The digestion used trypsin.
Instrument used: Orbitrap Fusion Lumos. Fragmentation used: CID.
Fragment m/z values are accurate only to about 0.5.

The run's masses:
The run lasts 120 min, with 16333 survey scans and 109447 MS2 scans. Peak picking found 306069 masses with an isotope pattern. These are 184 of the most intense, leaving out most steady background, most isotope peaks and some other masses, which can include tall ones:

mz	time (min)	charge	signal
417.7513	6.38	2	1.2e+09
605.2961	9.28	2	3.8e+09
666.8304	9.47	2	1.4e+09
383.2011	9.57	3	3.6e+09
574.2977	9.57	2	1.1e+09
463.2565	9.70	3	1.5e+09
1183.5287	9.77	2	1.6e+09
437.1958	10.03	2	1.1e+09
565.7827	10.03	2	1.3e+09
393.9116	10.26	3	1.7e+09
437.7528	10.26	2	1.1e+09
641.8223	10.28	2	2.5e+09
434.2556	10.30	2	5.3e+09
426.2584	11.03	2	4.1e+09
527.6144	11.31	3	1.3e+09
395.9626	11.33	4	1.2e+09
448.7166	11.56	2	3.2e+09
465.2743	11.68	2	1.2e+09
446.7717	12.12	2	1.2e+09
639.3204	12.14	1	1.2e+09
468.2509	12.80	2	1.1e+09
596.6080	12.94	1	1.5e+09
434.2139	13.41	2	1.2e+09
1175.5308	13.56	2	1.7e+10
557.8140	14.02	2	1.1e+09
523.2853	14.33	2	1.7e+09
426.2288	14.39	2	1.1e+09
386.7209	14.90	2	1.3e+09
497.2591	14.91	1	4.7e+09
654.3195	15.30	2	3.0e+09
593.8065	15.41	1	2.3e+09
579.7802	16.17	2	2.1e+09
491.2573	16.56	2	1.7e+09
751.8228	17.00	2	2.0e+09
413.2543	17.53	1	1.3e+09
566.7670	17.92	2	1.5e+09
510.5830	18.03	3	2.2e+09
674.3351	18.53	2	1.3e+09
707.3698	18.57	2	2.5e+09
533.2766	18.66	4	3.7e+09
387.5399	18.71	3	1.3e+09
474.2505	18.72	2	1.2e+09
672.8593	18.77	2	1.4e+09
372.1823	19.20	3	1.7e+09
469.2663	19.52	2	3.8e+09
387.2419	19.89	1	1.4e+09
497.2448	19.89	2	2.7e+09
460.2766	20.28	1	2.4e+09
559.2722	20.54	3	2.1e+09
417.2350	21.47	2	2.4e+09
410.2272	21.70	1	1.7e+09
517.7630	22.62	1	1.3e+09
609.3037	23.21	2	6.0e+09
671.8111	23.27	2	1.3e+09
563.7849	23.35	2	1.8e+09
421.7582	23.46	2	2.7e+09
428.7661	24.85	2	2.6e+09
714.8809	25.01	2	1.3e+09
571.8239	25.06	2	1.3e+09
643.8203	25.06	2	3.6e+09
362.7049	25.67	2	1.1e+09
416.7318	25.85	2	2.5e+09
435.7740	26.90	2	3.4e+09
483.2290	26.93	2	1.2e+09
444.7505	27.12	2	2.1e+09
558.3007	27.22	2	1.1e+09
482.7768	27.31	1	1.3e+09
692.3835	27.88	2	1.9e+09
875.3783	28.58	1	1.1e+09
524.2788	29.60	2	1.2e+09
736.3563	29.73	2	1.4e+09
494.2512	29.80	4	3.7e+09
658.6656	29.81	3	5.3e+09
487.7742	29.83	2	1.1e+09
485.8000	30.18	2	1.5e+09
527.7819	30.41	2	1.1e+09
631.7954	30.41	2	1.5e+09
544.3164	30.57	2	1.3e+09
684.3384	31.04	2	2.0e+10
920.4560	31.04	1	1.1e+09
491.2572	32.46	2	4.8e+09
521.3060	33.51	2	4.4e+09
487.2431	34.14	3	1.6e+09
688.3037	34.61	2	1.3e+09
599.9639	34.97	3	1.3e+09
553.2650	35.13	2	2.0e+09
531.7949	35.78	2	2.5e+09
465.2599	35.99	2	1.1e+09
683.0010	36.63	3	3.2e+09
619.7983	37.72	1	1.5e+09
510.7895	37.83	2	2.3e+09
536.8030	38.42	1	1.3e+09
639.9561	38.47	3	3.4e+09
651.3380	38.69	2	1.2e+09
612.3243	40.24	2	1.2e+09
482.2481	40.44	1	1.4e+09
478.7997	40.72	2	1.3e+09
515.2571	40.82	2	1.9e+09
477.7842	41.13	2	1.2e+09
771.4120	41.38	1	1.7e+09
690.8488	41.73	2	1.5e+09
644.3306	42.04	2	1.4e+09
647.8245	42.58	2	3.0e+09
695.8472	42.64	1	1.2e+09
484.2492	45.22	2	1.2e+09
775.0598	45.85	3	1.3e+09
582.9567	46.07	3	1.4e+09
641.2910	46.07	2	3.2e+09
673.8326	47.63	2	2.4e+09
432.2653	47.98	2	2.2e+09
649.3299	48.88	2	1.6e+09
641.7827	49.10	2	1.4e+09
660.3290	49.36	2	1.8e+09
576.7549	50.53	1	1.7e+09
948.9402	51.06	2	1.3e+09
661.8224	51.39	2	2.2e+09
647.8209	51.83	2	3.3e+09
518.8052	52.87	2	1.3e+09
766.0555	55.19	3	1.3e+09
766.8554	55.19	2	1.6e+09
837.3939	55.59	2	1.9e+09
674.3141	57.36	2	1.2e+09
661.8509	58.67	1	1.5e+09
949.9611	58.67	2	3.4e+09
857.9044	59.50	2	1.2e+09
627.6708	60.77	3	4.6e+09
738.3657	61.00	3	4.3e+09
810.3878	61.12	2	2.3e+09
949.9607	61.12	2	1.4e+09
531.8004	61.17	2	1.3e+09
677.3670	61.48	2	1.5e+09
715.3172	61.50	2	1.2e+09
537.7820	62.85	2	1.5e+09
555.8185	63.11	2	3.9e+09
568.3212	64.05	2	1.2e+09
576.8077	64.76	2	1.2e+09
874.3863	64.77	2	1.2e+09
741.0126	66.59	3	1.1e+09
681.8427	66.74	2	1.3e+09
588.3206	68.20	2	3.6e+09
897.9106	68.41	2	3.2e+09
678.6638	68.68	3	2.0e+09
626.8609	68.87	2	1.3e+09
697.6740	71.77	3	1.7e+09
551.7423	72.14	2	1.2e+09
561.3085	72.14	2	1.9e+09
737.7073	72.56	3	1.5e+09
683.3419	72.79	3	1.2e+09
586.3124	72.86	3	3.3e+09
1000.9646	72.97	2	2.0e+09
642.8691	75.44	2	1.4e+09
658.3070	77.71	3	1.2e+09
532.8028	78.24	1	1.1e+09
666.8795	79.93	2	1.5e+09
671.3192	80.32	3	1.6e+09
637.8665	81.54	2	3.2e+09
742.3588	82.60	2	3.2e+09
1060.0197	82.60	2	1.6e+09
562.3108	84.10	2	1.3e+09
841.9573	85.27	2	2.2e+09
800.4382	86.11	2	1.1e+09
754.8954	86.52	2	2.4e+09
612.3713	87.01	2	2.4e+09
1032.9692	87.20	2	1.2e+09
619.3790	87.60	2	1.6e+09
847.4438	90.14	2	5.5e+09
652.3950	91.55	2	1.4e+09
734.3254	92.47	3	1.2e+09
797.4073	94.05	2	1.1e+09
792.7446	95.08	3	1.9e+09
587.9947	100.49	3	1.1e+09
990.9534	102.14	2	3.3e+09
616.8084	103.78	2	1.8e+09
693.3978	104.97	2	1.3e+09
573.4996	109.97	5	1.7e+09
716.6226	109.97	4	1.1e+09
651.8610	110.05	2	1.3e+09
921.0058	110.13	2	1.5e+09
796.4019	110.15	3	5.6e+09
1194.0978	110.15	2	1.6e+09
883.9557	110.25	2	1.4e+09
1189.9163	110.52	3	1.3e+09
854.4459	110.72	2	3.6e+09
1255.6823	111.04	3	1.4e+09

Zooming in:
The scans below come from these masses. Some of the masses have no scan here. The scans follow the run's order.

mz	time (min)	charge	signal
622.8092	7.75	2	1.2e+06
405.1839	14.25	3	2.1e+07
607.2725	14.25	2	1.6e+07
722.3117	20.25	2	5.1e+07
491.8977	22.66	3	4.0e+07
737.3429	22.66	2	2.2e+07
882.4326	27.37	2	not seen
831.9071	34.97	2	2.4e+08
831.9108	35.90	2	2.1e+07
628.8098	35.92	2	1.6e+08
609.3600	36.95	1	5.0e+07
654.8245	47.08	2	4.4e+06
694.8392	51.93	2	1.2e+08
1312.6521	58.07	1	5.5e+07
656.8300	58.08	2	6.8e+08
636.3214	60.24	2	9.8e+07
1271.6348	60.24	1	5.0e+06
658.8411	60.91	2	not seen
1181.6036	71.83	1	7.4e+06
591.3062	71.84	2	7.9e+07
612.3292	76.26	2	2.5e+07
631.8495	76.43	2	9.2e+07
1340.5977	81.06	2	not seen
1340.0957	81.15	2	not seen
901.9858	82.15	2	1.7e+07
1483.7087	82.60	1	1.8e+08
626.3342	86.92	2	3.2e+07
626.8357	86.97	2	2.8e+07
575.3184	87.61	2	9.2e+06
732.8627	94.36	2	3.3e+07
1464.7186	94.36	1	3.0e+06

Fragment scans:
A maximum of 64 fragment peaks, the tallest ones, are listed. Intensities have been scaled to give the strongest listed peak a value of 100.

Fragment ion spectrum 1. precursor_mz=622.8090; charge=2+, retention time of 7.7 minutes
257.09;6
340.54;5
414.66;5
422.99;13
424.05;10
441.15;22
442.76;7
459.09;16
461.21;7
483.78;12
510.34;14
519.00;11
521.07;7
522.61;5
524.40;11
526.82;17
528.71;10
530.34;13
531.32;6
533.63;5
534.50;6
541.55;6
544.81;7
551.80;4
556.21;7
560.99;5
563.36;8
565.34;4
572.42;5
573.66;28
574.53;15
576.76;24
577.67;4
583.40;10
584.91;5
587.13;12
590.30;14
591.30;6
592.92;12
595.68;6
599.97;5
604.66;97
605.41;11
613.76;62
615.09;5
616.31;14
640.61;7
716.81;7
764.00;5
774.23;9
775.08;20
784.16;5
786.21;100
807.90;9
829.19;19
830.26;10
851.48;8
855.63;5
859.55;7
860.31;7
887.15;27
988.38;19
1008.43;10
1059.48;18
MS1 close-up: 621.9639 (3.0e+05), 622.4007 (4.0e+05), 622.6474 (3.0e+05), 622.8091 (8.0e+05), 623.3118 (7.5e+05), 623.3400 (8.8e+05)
Proposed sequence: ANATTPVEAENK
P(correct): 0.99
Assigned peaks: [(257.09, "b3+"), (441.15, "b5-H2O+"), (459.09, "b5+"), (461.21, "y4+"), (530.34, "y10++"), (556.21, "b6+"), (587.13, "y11++"), (590.30, "y5+"), (591.30, "y5+ M+1"), (613.76, "precursor-H2O++"), (784.16, "b8+"), (786.21, "y7+"), (887.15, "y8+"), (988.38, "y9+"), (1059.48, "y10+")]

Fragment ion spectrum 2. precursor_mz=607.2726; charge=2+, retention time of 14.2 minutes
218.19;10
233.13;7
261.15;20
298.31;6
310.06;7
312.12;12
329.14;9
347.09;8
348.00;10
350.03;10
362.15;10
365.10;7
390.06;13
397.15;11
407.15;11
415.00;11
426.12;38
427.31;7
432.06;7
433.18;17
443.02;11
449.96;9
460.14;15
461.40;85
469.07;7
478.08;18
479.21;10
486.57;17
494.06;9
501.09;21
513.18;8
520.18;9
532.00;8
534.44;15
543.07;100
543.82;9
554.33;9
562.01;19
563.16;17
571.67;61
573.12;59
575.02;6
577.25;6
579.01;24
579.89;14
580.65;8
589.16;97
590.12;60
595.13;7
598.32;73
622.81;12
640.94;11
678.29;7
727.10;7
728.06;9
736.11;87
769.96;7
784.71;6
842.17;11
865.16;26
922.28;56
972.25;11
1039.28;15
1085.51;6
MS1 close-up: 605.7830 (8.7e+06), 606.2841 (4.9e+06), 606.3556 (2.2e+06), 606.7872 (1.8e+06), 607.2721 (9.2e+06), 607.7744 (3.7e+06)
Proposed sequence: AGYGEYFNHR
P(correct): 0.99
Assigned peaks: [(312.12, "y2+"), (426.12, "y3+"), (427.31, "y3+ M+1"), (433.18, "y6++"), (460.14, "b5-H2O+"), (461.40, "y7++"), (478.08, "b5+"), (520.18, "b9++"), (543.07, "y8++"), (571.67, "y9++"), (573.12, "y4+"), (598.32, "precursor-H2O++"), (736.11, "y5+"), (865.16, "y6+"), (922.28, "y7+"), (1039.28, "b9+")]

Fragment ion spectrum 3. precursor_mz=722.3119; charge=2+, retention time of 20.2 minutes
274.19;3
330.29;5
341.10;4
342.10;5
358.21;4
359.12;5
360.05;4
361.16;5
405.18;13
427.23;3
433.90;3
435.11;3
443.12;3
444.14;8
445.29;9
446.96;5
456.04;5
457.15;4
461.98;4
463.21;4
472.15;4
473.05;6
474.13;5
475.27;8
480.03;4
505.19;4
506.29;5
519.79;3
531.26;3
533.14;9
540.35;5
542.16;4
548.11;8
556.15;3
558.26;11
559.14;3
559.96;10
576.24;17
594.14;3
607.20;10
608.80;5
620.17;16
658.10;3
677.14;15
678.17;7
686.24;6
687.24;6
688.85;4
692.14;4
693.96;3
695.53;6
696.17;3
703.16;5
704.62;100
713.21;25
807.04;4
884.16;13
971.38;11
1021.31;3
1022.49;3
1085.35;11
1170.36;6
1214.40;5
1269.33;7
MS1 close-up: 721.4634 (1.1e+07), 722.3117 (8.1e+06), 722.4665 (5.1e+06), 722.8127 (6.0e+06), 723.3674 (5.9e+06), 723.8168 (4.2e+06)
Proposed sequence: DNENSYTSQMVR
P(correct): 0.99
Assigned peaks: [(274.19, "y2+"), (341.10, "b3-H2O+"), (342.10, "b3-NH3+"), (359.12, "b3+"), (361.16, "y6++"), (405.18, "y3+"), (456.04, "b4-NH3+"), (473.05, "b4+"), (533.14, "y4+"), (542.16, "b5-H2O+"), (559.96, "b5+"), (620.17, "y5+"), (703.16, "y6-H2O+"), (713.21, "precursor-H2O++"), (884.16, "y7+"), (971.38, "y8+"), (1021.31, "b9-H2O+"), (1085.35, "y9+"), (1170.36, "b10+"), (1214.40, "y10+"), (1269.33, "b11+")]

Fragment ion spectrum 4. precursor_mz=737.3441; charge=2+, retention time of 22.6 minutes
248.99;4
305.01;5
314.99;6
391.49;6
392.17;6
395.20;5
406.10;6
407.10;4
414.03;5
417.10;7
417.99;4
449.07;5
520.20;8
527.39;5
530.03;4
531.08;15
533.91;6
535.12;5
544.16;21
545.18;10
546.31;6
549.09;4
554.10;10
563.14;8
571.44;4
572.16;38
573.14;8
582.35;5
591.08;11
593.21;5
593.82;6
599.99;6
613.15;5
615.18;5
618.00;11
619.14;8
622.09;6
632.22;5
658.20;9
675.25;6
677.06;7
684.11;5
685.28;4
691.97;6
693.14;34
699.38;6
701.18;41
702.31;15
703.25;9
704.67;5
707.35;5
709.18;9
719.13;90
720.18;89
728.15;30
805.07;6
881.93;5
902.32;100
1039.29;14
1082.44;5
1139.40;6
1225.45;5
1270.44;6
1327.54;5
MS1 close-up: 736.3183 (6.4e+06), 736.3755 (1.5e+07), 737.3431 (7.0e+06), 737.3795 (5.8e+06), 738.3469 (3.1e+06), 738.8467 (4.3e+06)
Proposed sequence: GTEFHPGENIGMGK
P(correct): 0.99
Assigned peaks: [(392.17, "y4+"), (417.10, "b4-H2O+"), (520.20, "y10++"), (544.16, "a5+"), (554.10, "b5-H2O+"), (572.16, "b5+"), (573.14, "b5+ M+1"), (593.82, "y11++"), (658.20, "y12++"), (709.18, "y13++ or b7-NH3+"), (728.15, "precursor-H2O++"), (902.32, "y9+"), (1039.29, "y10+"), (1082.44, "b10+"), (1139.40, "b11+"), (1270.44, "b12+"), (1327.54, "b13+")]

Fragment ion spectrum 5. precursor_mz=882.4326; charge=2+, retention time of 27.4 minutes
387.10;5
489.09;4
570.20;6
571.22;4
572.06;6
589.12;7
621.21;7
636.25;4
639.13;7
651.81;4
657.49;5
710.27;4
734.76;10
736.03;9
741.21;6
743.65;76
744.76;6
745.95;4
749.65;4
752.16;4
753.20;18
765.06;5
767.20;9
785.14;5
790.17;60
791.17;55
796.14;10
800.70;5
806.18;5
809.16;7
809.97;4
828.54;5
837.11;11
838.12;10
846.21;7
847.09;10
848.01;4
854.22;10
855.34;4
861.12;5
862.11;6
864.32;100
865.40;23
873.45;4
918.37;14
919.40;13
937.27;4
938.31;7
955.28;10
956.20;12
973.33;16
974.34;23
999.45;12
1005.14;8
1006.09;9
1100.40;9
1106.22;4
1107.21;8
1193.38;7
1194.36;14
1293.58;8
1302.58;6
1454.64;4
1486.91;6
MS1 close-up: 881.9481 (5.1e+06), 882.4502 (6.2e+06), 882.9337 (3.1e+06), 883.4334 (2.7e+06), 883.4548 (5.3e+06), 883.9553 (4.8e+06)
Proposed sequence: YNPSSDTPTHQILYK
P(correct): 0.99
Assigned peaks: [(636.25, "a6+"), (651.81, "y11++"), (734.76, "y13-H2O++"), (743.65, "y13++"), (765.06, "b7+"), (862.11, "b8+"), (873.45, "precursor-H2O++"), (999.45, "y8+"), (1100.40, "b10+ or y9+"), (1302.58, "y11+"), (1454.64, "b13+")]

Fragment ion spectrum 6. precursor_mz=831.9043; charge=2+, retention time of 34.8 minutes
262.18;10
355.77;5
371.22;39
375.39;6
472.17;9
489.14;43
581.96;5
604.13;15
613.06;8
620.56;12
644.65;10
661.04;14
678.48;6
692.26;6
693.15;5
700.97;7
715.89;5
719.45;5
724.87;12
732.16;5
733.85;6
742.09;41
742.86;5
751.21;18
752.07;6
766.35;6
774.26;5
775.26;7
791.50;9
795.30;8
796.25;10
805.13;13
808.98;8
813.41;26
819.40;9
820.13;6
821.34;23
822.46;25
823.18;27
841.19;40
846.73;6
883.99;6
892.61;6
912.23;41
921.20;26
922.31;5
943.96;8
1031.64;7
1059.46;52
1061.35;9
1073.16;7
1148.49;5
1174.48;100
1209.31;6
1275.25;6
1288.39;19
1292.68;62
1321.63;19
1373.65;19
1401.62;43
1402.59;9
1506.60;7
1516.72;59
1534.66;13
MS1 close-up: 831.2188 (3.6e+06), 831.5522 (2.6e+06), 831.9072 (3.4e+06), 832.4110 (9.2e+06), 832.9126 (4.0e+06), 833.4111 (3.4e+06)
Proposed sequence: RVDGNAEVAFDNIDK
P(correct): 0.99
Assigned peaks: [(262.18, "y2+"), (371.22, "b3+"), (472.17, "y4-NH3+"), (489.14, "y4+"), (604.13, "y5+"), (613.06, "b6+"), (644.65, "b12++"), (742.09, "b7+"), (751.21, "y6+"), (752.07, "y6+ M+1"), (805.13, "y7-NH3+"), (822.46, "y7+"), (841.19, "b8+"), (912.23, "b9+"), (921.20, "y8+"), (922.31, "y8+ M+1"), (1059.46, "b10+"), (1174.48, "b11+"), (1288.39, "b12+"), (1292.68, "y12+"), (1373.65, "a13+"), (1401.62, "b13+"), (1402.59, "b13+ M+1"), (1506.60, "y14+"), (1516.72, "b14+")]

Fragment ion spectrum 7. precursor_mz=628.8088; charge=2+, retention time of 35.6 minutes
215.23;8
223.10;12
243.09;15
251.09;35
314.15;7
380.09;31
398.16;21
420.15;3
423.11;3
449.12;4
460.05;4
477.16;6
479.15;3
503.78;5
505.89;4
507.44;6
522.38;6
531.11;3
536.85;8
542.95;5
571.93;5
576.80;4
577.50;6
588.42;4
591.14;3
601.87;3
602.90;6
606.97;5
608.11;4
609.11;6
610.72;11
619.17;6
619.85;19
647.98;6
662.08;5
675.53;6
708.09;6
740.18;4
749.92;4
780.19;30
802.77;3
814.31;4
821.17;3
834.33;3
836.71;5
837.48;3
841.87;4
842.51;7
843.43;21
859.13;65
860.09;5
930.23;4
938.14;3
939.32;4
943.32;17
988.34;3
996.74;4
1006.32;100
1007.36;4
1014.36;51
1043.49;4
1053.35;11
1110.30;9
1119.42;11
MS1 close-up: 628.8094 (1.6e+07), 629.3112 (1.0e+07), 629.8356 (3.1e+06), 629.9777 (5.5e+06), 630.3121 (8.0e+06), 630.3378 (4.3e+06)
Proposed sequence: HLFPNPMTDGK
P(correct): 0.99
Assigned peaks: [(223.10, "a2+"), (251.09, "b2+"), (380.09, "b3-H2O+"), (398.16, "b3+"), (420.15, "y4+"), (477.16, "b4-H2O+"), (591.14, "b5-H2O+"), (609.11, "b5+"), (619.85, "precursor-H2O++"), (859.13, "y8+"), (860.09, "y8+ M+1"), (988.34, "y9-H2O+"), (1006.32, "y9+"), (1007.36, "y9+ M+1"), (1053.35, "b9+"), (1110.30, "b10+"), (1119.42, "y10+")]

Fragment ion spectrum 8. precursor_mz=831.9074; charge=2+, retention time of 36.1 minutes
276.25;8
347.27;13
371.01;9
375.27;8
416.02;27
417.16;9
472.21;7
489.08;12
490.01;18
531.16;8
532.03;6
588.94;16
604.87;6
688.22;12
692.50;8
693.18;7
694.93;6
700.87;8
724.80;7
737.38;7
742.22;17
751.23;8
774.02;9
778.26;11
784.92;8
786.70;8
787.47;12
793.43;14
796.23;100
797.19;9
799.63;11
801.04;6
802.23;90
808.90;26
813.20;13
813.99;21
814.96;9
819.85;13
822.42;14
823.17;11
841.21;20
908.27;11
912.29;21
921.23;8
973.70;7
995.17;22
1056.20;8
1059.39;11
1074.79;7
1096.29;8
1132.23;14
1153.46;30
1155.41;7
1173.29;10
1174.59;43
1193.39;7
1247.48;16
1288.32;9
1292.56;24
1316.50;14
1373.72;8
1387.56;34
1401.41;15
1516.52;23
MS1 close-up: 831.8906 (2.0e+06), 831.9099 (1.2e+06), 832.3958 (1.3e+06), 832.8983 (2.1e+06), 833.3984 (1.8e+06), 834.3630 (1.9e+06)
Same precursor as scan 6. The peaks in common include scan 6's b12+, b13+, b14+, y4+, y6+, y7+, y8+ and y12+.
Proposed sequence: RVDGNAEVAFDNIDK
P(correct): 0.99
Assigned peaks: [(371.01, "b3+"), (375.27, "y3+"), (472.21, "y4-NH3+"), (489.08, "y4+"), (742.22, "b7+"), (751.23, "y6+"), (822.42, "y7+"), (841.21, "b8+"), (912.29, "b9+"), (921.23, "y8+"), (1059.39, "b10+"), (1174.59, "b11+"), (1288.32, "b12+"), (1292.56, "y12+"), (1401.41, "b13+"), (1516.52, "b14+")]

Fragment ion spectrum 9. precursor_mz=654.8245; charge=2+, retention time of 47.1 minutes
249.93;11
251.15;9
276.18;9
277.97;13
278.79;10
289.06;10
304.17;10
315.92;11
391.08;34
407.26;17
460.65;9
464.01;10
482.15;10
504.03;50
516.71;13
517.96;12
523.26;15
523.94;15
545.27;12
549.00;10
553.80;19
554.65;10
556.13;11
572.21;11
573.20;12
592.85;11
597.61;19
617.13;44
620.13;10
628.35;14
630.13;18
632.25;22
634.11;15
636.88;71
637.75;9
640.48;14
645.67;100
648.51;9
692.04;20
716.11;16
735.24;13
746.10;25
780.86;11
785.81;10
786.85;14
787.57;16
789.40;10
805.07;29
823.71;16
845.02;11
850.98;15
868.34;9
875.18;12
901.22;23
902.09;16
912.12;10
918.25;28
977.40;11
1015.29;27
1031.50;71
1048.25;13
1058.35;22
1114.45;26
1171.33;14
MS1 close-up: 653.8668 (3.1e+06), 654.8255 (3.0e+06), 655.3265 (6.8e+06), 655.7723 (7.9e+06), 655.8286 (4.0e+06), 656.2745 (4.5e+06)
Proposed sequence: NYEDAVLLSER
P(correct): 0.99
Assigned peaks: [(249.93, "a2+"), (277.97, "b2+"), (391.08, "y3+"), (504.03, "y4+"), (592.85, "b5+"), (597.61, "y10++"), (617.13, "y5+"), (645.67, "precursor-H2O++"), (692.04, "b6+"), (716.11, "y6+"), (805.07, "b7+"), (901.22, "b8-NH3+"), (918.25, "b8+"), (1031.50, "y9+")]

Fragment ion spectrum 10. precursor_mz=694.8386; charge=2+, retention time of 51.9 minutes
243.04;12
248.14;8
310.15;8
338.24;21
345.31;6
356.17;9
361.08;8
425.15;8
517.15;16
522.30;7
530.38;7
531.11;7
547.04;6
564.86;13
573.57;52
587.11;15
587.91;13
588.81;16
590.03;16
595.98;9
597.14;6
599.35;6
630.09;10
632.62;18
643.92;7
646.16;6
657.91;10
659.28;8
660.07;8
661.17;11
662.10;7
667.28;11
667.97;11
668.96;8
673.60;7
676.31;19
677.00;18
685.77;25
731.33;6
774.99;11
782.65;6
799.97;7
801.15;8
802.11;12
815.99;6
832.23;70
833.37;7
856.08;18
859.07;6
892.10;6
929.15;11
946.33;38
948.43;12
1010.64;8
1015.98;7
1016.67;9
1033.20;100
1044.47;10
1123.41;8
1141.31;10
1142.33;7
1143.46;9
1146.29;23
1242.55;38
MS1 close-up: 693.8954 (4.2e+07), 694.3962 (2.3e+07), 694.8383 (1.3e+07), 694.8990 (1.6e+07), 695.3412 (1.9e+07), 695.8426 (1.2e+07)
Proposed sequence: ELISNGC(nem)DAITK
P(correct): 0.99
Assigned peaks: [(243.04, "b2+"), (248.14, "y2+"), (338.24, "b3-H2O+"), (356.17, "b3+"), (361.08, "y3+"), (425.15, "b4-H2O+"), (517.15, "y9++"), (547.04, "y5+"), (573.57, "y10++"), (630.09, "y11++"), (685.77, "precursor-H2O++"), (774.99, "y6+"), (832.23, "y7+"), (833.37, "y7+ M+1"), (946.33, "y8+"), (1033.20, "y9+"), (1123.41, "b10-H2O+"), (1141.31, "b10+"), (1142.33, "b10+ M+1"), (1146.29, "y10+"), (1242.55, "b11+")]

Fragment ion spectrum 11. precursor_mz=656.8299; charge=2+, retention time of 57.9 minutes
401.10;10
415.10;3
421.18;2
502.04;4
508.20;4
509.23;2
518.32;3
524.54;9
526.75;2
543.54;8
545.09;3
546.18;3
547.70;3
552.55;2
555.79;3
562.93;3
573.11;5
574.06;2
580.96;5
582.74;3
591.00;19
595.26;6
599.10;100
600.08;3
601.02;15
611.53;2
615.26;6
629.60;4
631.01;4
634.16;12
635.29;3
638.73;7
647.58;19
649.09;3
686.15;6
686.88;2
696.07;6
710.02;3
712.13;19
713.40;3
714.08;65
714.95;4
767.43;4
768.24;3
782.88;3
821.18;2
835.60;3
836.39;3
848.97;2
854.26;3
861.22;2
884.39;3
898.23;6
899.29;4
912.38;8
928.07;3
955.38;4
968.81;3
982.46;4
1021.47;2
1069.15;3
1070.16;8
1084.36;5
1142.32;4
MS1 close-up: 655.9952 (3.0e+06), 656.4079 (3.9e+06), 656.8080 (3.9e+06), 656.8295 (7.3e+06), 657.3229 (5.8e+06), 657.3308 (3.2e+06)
Proposed sequence: AVDEWIPTPER
P(correct): 0.99
Assigned peaks: [(401.10, "y3+"), (415.10, "b4+"), (502.04, "y4+"), (599.10, "y5+"), (600.08, "y5+ M+1"), (601.02, "b5+"), (647.58, "precursor-H2O++"), (696.07, "b6-H2O+"), (712.13, "y6+"), (714.08, "b6+"), (714.95, "b6+ M+1"), (898.23, "y7+"), (899.29, "y7+ M+1"), (912.38, "b8+"), (1142.32, "y9+")]

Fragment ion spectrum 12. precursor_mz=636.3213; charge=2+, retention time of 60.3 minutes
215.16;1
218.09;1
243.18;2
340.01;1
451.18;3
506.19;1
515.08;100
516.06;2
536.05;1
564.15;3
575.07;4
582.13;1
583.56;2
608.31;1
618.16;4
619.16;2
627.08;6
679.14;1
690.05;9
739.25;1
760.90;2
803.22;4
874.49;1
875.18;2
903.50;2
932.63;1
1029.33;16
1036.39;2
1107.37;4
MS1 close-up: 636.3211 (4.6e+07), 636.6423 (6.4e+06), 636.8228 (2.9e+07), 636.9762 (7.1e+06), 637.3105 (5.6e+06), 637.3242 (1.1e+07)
Proposed sequence: ELPELDDELAK
P(correct): 0.99
Assigned peaks: [(243.18, "b2+"), (340.01, "b3+"), (451.18, "b4-H2O+"), (515.08, "y9++"), (564.15, "b5-H2O+"), (575.07, "y5+"), (582.13, "b5+"), (627.08, "precursor-H2O++"), (679.14, "b6-H2O+"), (690.05, "y6+"), (803.22, "y7+"), (1029.33, "y9+"), (1107.37, "b10-H2O+")]

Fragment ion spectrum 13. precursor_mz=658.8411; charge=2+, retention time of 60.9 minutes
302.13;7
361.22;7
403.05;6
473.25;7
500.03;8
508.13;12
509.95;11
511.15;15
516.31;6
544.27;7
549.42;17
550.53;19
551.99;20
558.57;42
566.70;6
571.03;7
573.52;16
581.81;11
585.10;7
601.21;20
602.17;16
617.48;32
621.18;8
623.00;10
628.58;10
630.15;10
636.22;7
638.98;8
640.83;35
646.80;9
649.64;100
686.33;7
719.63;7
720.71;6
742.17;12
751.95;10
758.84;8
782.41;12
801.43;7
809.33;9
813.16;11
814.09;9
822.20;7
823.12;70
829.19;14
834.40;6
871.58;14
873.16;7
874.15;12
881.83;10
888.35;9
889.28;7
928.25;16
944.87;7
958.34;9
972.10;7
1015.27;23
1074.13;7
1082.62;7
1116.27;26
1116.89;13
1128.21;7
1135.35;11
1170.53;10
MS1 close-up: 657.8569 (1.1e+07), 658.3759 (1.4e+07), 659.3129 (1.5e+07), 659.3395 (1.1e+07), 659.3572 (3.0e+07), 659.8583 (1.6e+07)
Proposed sequence: SITSGESFFITK
P(correct): 0.90
Assigned peaks: [(508.13, "y4+"), (558.57, "y10++"), (649.64, "precursor-H2O++"), (742.17, "y6+"), (928.25, "y8+"), (1015.27, "y9+"), (1116.27, "y10+")]

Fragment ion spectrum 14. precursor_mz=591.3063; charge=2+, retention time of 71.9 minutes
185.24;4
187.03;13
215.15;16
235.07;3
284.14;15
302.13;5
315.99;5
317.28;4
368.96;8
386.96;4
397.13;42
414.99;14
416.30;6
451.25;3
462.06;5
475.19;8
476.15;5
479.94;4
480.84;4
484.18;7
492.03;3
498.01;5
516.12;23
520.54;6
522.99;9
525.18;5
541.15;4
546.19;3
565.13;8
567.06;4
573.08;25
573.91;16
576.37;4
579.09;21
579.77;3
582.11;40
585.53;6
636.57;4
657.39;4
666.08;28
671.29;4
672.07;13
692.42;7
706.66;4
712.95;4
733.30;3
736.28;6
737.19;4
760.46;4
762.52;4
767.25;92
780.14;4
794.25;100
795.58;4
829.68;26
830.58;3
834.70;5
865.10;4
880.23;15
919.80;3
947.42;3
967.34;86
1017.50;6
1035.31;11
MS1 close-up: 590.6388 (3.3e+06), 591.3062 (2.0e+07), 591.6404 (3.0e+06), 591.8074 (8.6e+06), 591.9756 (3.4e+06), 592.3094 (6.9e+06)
Proposed sequence: DVSITSFDGLK
P(correct): 0.99
Assigned peaks: [(187.03, "a2+"), (215.15, "b2+"), (284.14, "b3-H2O+"), (386.96, "a4+"), (397.13, "b4-H2O+"), (414.99, "b4+"), (475.19, "y9-H2O++"), (498.01, "b5-H2O+"), (516.12, "b5+"), (579.09, "y5+"), (582.11, "precursor-H2O++"), (666.08, "y6+"), (767.25, "y7+"), (865.10, "b8+"), (880.23, "y8+"), (967.34, "y9+"), (1035.31, "b10+")]

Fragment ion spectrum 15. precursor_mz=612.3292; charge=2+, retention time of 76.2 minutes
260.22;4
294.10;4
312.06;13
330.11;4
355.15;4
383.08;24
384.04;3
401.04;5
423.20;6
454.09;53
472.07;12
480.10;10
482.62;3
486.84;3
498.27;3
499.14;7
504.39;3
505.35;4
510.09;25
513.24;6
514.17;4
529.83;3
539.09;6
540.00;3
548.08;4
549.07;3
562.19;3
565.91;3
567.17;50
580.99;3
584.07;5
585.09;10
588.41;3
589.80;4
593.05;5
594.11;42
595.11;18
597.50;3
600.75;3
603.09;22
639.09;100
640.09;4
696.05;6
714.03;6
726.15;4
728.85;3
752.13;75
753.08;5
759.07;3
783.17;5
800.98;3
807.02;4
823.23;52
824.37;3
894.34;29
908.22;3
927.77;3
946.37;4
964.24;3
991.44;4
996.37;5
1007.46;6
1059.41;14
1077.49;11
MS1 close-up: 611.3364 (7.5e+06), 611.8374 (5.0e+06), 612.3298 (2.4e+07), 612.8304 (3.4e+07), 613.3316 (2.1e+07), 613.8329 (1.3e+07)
Proposed sequence: SIEAALEYISK
P(correct): 0.90
Other contenders: SIEAALEYSIK (confidence 0.05)
The order of two neighbouring residues is in doubt.
Assigned peaks (top candidate): [(312.06, "b3-H2O+"), (383.08, "b4-H2O+"), (384.04, "b4-H2O+ M+1"), (401.04, "b4+"), (454.09, "b5-H2O+"), (472.07, "b5+"), (510.09, "y4+"), (567.17, "b6-H2O+"), (585.09, "b6+"), (603.09, "precursor-H2O++"), (639.09, "y5+"), (640.09, "y5+ M+1"), (696.05, "b7-H2O+"), (752.13, "y6+"), (753.08, "y6+ M+1"), (823.23, "y7+"), (824.37, "y7+ M+1"), (894.34, "y8+"), (1059.41, "b10-H2O+"), (1077.49, "b10+")]

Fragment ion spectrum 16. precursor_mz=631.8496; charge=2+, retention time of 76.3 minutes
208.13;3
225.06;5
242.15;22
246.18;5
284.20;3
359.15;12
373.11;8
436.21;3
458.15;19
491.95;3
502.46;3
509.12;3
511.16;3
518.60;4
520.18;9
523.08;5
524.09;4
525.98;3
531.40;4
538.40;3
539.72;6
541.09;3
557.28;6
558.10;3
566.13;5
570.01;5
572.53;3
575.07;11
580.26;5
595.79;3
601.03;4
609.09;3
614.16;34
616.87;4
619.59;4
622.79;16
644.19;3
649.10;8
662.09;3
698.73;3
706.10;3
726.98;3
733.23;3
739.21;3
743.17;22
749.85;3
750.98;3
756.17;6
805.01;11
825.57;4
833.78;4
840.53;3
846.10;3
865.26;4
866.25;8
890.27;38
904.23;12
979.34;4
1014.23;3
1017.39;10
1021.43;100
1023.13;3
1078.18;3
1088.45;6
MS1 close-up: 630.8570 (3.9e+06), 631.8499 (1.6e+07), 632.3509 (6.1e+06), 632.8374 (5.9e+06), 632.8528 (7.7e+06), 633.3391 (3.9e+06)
Proposed sequence: IQMFEGVVIAR
P(correct): 0.99
Assigned peaks: [(225.06, "b2-NH3+"), (242.15, "b2+"), (246.18, "y2+"), (359.15, "y3+"), (373.11, "b3+"), (458.15, "y4+"), (520.18, "b4+"), (557.28, "y5+"), (558.10, "y5+ M+1"), (575.07, "y10++"), (614.16, "y6+"), (622.79, "precursor-H2O++"), (649.10, "b5+"), (706.10, "b6+"), (743.17, "y7+"), (805.01, "b7+"), (890.27, "y8+"), (904.23, "b8+"), (1017.39, "b9+"), (1021.43, "y9+"), (1088.45, "b10+")]

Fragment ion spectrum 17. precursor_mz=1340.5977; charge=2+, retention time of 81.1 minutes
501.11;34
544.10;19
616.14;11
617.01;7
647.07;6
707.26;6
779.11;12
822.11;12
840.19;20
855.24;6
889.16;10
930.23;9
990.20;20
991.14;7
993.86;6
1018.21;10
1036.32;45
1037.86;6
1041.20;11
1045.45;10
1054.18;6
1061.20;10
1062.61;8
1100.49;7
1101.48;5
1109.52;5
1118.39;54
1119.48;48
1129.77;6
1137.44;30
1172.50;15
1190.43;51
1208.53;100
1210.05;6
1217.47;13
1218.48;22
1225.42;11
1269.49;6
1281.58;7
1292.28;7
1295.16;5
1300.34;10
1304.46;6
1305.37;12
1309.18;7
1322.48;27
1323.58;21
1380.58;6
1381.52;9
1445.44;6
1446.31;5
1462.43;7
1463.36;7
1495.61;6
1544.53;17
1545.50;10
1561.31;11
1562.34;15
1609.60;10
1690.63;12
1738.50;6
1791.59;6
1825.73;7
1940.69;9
Proposed sequence: GINYYEDSENN(deam)YVGATNTC(nem)SIVK
P(correct): 0.80
Other contenders: GINYYEDSEN(deam)NYVGATNTC(nem)SIVK (confidence 0.10)
Assigned peaks (top candidate): [(855.24, "b7+"), (889.16, "y7+"), (990.20, "y8+"), (991.14, "y8+ M+1"), (1054.18, "b9-NH3+"), (1061.20, "y9+"), (1100.49, "y10-H2O+"), (1118.39, "y10+"), (1119.48, "y10+ M+1"), (1217.47, "y11+"), (1300.34, "b11+"), (1380.58, "y12+"), (1445.44, "b12-H2O+"), (1463.36, "b12+"), (1495.61, "y13+"), (1544.53, "b13-H2O+"), (1562.34, "b13+"), (1609.60, "y14+"), (1690.63, "b15+"), (1738.50, "y15+"), (1791.59, "b16+"), (1825.73, "y16+"), (1940.69, "y17+")]

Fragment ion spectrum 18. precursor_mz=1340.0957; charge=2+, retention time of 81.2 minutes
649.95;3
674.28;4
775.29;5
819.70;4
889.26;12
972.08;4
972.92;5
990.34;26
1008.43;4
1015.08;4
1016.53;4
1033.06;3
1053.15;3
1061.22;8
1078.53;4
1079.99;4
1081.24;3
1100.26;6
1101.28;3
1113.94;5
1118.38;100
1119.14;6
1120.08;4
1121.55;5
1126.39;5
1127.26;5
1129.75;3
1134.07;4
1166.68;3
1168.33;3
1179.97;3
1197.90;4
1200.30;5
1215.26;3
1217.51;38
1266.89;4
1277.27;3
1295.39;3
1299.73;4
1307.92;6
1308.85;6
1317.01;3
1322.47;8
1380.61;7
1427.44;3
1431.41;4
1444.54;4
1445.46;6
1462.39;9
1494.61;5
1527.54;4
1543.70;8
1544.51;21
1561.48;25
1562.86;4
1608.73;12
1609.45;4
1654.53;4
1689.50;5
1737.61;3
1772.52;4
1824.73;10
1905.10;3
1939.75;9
Proposed sequence: GINYYEDSENNYVGATNTC(nem)SIVK
P(correct): 0.99
Assigned peaks: [(674.28, "y5+"), (775.29, "y6+"), (889.26, "y7+"), (990.34, "y8+"), (1061.22, "y9+"), (1118.38, "y10+"), (1168.33, "b10-NH3+"), (1197.90, "y20++"), (1217.51, "y11+"), (1380.61, "y12+"), (1444.54, "b12-H2O+"), (1445.46, "b12-NH3+"), (1462.39, "b12+"), (1494.61, "y13+"), (1544.51, "b13-NH3+"), (1561.48, "b13+"), (1608.73, "y14+"), (1689.50, "b15+"), (1737.61, "y15+"), (1772.52, "b16-H2O+"), (1824.73, "y16+"), (1939.75, "y17+")]

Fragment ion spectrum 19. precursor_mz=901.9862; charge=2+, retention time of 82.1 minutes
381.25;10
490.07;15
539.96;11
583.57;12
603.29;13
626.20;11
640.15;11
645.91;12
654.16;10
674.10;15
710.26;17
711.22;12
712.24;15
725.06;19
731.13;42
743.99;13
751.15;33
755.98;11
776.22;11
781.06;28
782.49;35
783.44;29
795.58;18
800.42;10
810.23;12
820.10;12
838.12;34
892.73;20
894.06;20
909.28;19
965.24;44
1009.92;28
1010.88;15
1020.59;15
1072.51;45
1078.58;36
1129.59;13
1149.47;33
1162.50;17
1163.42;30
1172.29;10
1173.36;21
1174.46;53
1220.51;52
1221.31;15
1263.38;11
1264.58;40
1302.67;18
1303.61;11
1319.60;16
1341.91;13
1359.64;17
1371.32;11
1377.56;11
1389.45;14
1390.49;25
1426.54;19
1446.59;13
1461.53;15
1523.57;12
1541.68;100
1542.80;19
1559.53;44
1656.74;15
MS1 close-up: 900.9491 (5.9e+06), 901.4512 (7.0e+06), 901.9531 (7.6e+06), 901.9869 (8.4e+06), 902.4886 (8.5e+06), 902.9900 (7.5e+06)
Proposed sequence: VGGAQAVAALAYGTESIPK
P(correct): 0.99
Assigned peaks: [(626.20, "a8+"), (654.16, "b8+"), (674.10, "y6+"), (725.06, "b9+"), (731.13, "y7+"), (820.10, "b10-H2O+"), (838.12, "b10+"), (892.73, "precursor-H2O++"), (894.06, "y8+"), (909.28, "b11+"), (965.24, "y9+"), (1072.51, "b12+"), (1078.58, "y10+"), (1149.47, "y11+"), (1220.51, "y12+"), (1319.60, "y13+"), (1359.64, "b15+"), (1390.49, "y14+"), (1446.59, "b16+"), (1541.68, "b17-H2O+"), (1542.80, "b17-H2O+ M+1"), (1559.53, "b17+"), (1656.74, "b18+")]

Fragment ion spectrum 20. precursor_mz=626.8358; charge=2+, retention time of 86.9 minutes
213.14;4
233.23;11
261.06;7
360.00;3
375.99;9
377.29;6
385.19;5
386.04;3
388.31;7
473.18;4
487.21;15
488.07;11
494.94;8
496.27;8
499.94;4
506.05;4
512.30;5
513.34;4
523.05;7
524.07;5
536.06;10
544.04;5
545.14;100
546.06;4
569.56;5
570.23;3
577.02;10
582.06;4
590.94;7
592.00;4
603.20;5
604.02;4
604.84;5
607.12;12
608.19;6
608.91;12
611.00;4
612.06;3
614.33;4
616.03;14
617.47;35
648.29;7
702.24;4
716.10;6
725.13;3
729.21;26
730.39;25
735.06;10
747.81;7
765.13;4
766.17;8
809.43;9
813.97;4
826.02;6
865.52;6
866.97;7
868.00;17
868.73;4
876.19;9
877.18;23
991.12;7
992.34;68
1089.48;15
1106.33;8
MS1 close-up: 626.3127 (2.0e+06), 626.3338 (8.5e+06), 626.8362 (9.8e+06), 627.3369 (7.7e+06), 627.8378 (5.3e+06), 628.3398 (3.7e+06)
Proposed sequence: YPDFLEVQLK picked at isotope +1
P(correct): 0.99
Assigned peaks: [(261.06, "b2+"), (375.99, "b3+"), (487.21, "y4+"), (494.94, "a4+"), (523.05, "b4+"), (545.14, "y9++"), (616.03, "y5+"), (617.47, "precursor-H2O++"), (729.21, "y6+"), (765.13, "b6+"), (876.19, "y7+"), (992.34, "b8+")]

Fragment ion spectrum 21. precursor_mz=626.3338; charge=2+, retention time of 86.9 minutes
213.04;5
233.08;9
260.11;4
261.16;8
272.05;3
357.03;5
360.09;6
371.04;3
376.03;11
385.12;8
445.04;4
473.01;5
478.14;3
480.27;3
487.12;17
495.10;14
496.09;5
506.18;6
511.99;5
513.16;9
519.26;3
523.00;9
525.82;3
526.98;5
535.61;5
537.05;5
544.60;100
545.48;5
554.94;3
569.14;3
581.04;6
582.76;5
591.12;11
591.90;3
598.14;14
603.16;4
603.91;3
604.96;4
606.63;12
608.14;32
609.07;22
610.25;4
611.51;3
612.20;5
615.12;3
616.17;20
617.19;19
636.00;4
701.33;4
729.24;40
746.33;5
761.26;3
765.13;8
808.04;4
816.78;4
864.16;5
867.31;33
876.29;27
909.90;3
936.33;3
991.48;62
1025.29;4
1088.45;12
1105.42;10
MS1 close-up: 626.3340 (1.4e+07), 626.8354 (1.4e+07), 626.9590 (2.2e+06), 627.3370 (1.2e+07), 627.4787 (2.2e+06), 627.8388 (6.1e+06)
Proposed sequence: YPDFLEVQLK
P(correct): 0.99
Assigned peaks: [(233.08, "a2+"), (260.11, "y2+"), (371.04, "y3-NH3+"), (376.03, "b3+"), (487.12, "y4+"), (495.10, "a4+"), (523.00, "b4+"), (544.60, "y9++"), (598.14, "y5-H2O+"), (608.14, "a5+"), (616.17, "y5+"), (636.00, "b5+"), (729.24, "y6+"), (765.13, "b6+"), (864.16, "b7+"), (876.29, "y7+"), (991.48, "y8+"), (1088.45, "y9+"), (1105.42, "b9+")]

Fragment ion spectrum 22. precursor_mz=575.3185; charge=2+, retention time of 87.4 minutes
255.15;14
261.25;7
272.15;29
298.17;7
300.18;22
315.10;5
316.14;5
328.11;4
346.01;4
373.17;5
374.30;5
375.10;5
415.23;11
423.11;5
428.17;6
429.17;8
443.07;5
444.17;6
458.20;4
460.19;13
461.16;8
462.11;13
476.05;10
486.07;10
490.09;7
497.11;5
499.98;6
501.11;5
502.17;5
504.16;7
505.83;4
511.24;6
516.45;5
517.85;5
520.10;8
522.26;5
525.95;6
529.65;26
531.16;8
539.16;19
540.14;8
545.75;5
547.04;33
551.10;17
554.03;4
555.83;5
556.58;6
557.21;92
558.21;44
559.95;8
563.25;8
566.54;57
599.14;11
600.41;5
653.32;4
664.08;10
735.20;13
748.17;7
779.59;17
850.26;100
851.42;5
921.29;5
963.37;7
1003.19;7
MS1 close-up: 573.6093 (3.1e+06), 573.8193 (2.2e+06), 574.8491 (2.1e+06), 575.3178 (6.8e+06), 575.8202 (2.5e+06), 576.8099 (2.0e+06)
Proposed sequence: no confident match

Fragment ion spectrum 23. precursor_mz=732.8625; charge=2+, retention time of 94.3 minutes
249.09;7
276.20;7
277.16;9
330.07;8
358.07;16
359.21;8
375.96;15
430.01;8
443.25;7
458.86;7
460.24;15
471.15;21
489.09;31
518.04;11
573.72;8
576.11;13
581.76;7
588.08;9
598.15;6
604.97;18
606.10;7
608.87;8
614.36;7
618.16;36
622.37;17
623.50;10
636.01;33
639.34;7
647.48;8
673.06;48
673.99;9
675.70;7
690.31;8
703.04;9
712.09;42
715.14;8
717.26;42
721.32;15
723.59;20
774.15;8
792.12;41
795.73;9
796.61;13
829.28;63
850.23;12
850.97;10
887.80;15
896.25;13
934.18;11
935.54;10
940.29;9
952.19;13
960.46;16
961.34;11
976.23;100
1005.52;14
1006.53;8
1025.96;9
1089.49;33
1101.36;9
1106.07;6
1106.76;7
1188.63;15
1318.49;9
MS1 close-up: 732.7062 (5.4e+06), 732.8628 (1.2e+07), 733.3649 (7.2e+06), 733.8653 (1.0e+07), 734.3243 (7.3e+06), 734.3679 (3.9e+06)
Proposed sequence: EFIVFVGPSGC(nem)GK
P(correct): 0.85
Other contenders: EFVIFVGPSGC(nem)GK (confidence 0.15)
The order of two neighbouring residues is in doubt.
Assigned peaks (top candidate): [(249.09, "a2+"), (277.16, "b2+"), (471.15, "b4-H2O+ or y4-H2O+"), (489.09, "y4+ or b4+"), (576.11, "y5+"), (618.16, "b5-H2O+"), (636.01, "b5+"), (673.06, "y6+"), (673.99, "y6+ M+1"), (717.26, "b6-H2O+"), (723.59, "precursor-H2O++"), (774.15, "b7-H2O+"), (792.12, "b7+"), (829.28, "y8+"), (976.23, "y9+"), (1188.63, "y11+"), (1318.49, "b12+")]

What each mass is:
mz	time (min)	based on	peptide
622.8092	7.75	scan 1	ANATTPVEAENK
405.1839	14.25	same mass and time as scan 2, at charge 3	AGYGEYFNHR
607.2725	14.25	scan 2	AGYGEYFNHR
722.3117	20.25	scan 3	DNENSYTSQMVR
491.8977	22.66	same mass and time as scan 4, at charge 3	GTEFHPGENIGMGK
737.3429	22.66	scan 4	GTEFHPGENIGMGK
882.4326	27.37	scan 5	YNPSSDTPTHQILYK
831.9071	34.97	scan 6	RVDGNAEVAFDNIDK
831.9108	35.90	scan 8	RVDGNAEVAFDNIDK
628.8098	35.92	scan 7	HLFPNPMTDGK
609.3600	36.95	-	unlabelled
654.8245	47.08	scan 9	NYEDAVLLSER
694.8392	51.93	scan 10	ELISNGC(nem)DAITK
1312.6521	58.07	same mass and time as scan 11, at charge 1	AVDEWIPTPER
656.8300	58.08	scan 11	AVDEWIPTPER
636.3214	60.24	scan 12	ELPELDDELAK
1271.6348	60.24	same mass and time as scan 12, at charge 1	ELPELDDELAK
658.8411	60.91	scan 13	SITSGESFFITK
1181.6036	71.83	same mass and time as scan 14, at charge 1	DVSITSFDGLK
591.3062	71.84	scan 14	DVSITSFDGLK
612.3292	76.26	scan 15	SIEAALEYISK
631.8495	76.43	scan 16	IQMFEGVVIAR
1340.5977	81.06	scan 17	GINYYEDSENN(deam)YVGATNTC(nem)SIVK (uncertain)
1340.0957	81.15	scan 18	GINYYEDSENNYVGATNTC(nem)SIVK
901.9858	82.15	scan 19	VGGAQAVAALAYGTESIPK
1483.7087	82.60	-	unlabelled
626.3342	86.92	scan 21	YPDFLEVQLK
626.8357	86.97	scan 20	YPDFLEVQLK picked at isotope +1
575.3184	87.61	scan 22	unlabelled
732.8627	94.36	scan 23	EFIVFVGPSGC(nem)GK
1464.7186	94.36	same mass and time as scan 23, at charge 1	EFIVFVGPSGC(nem)GK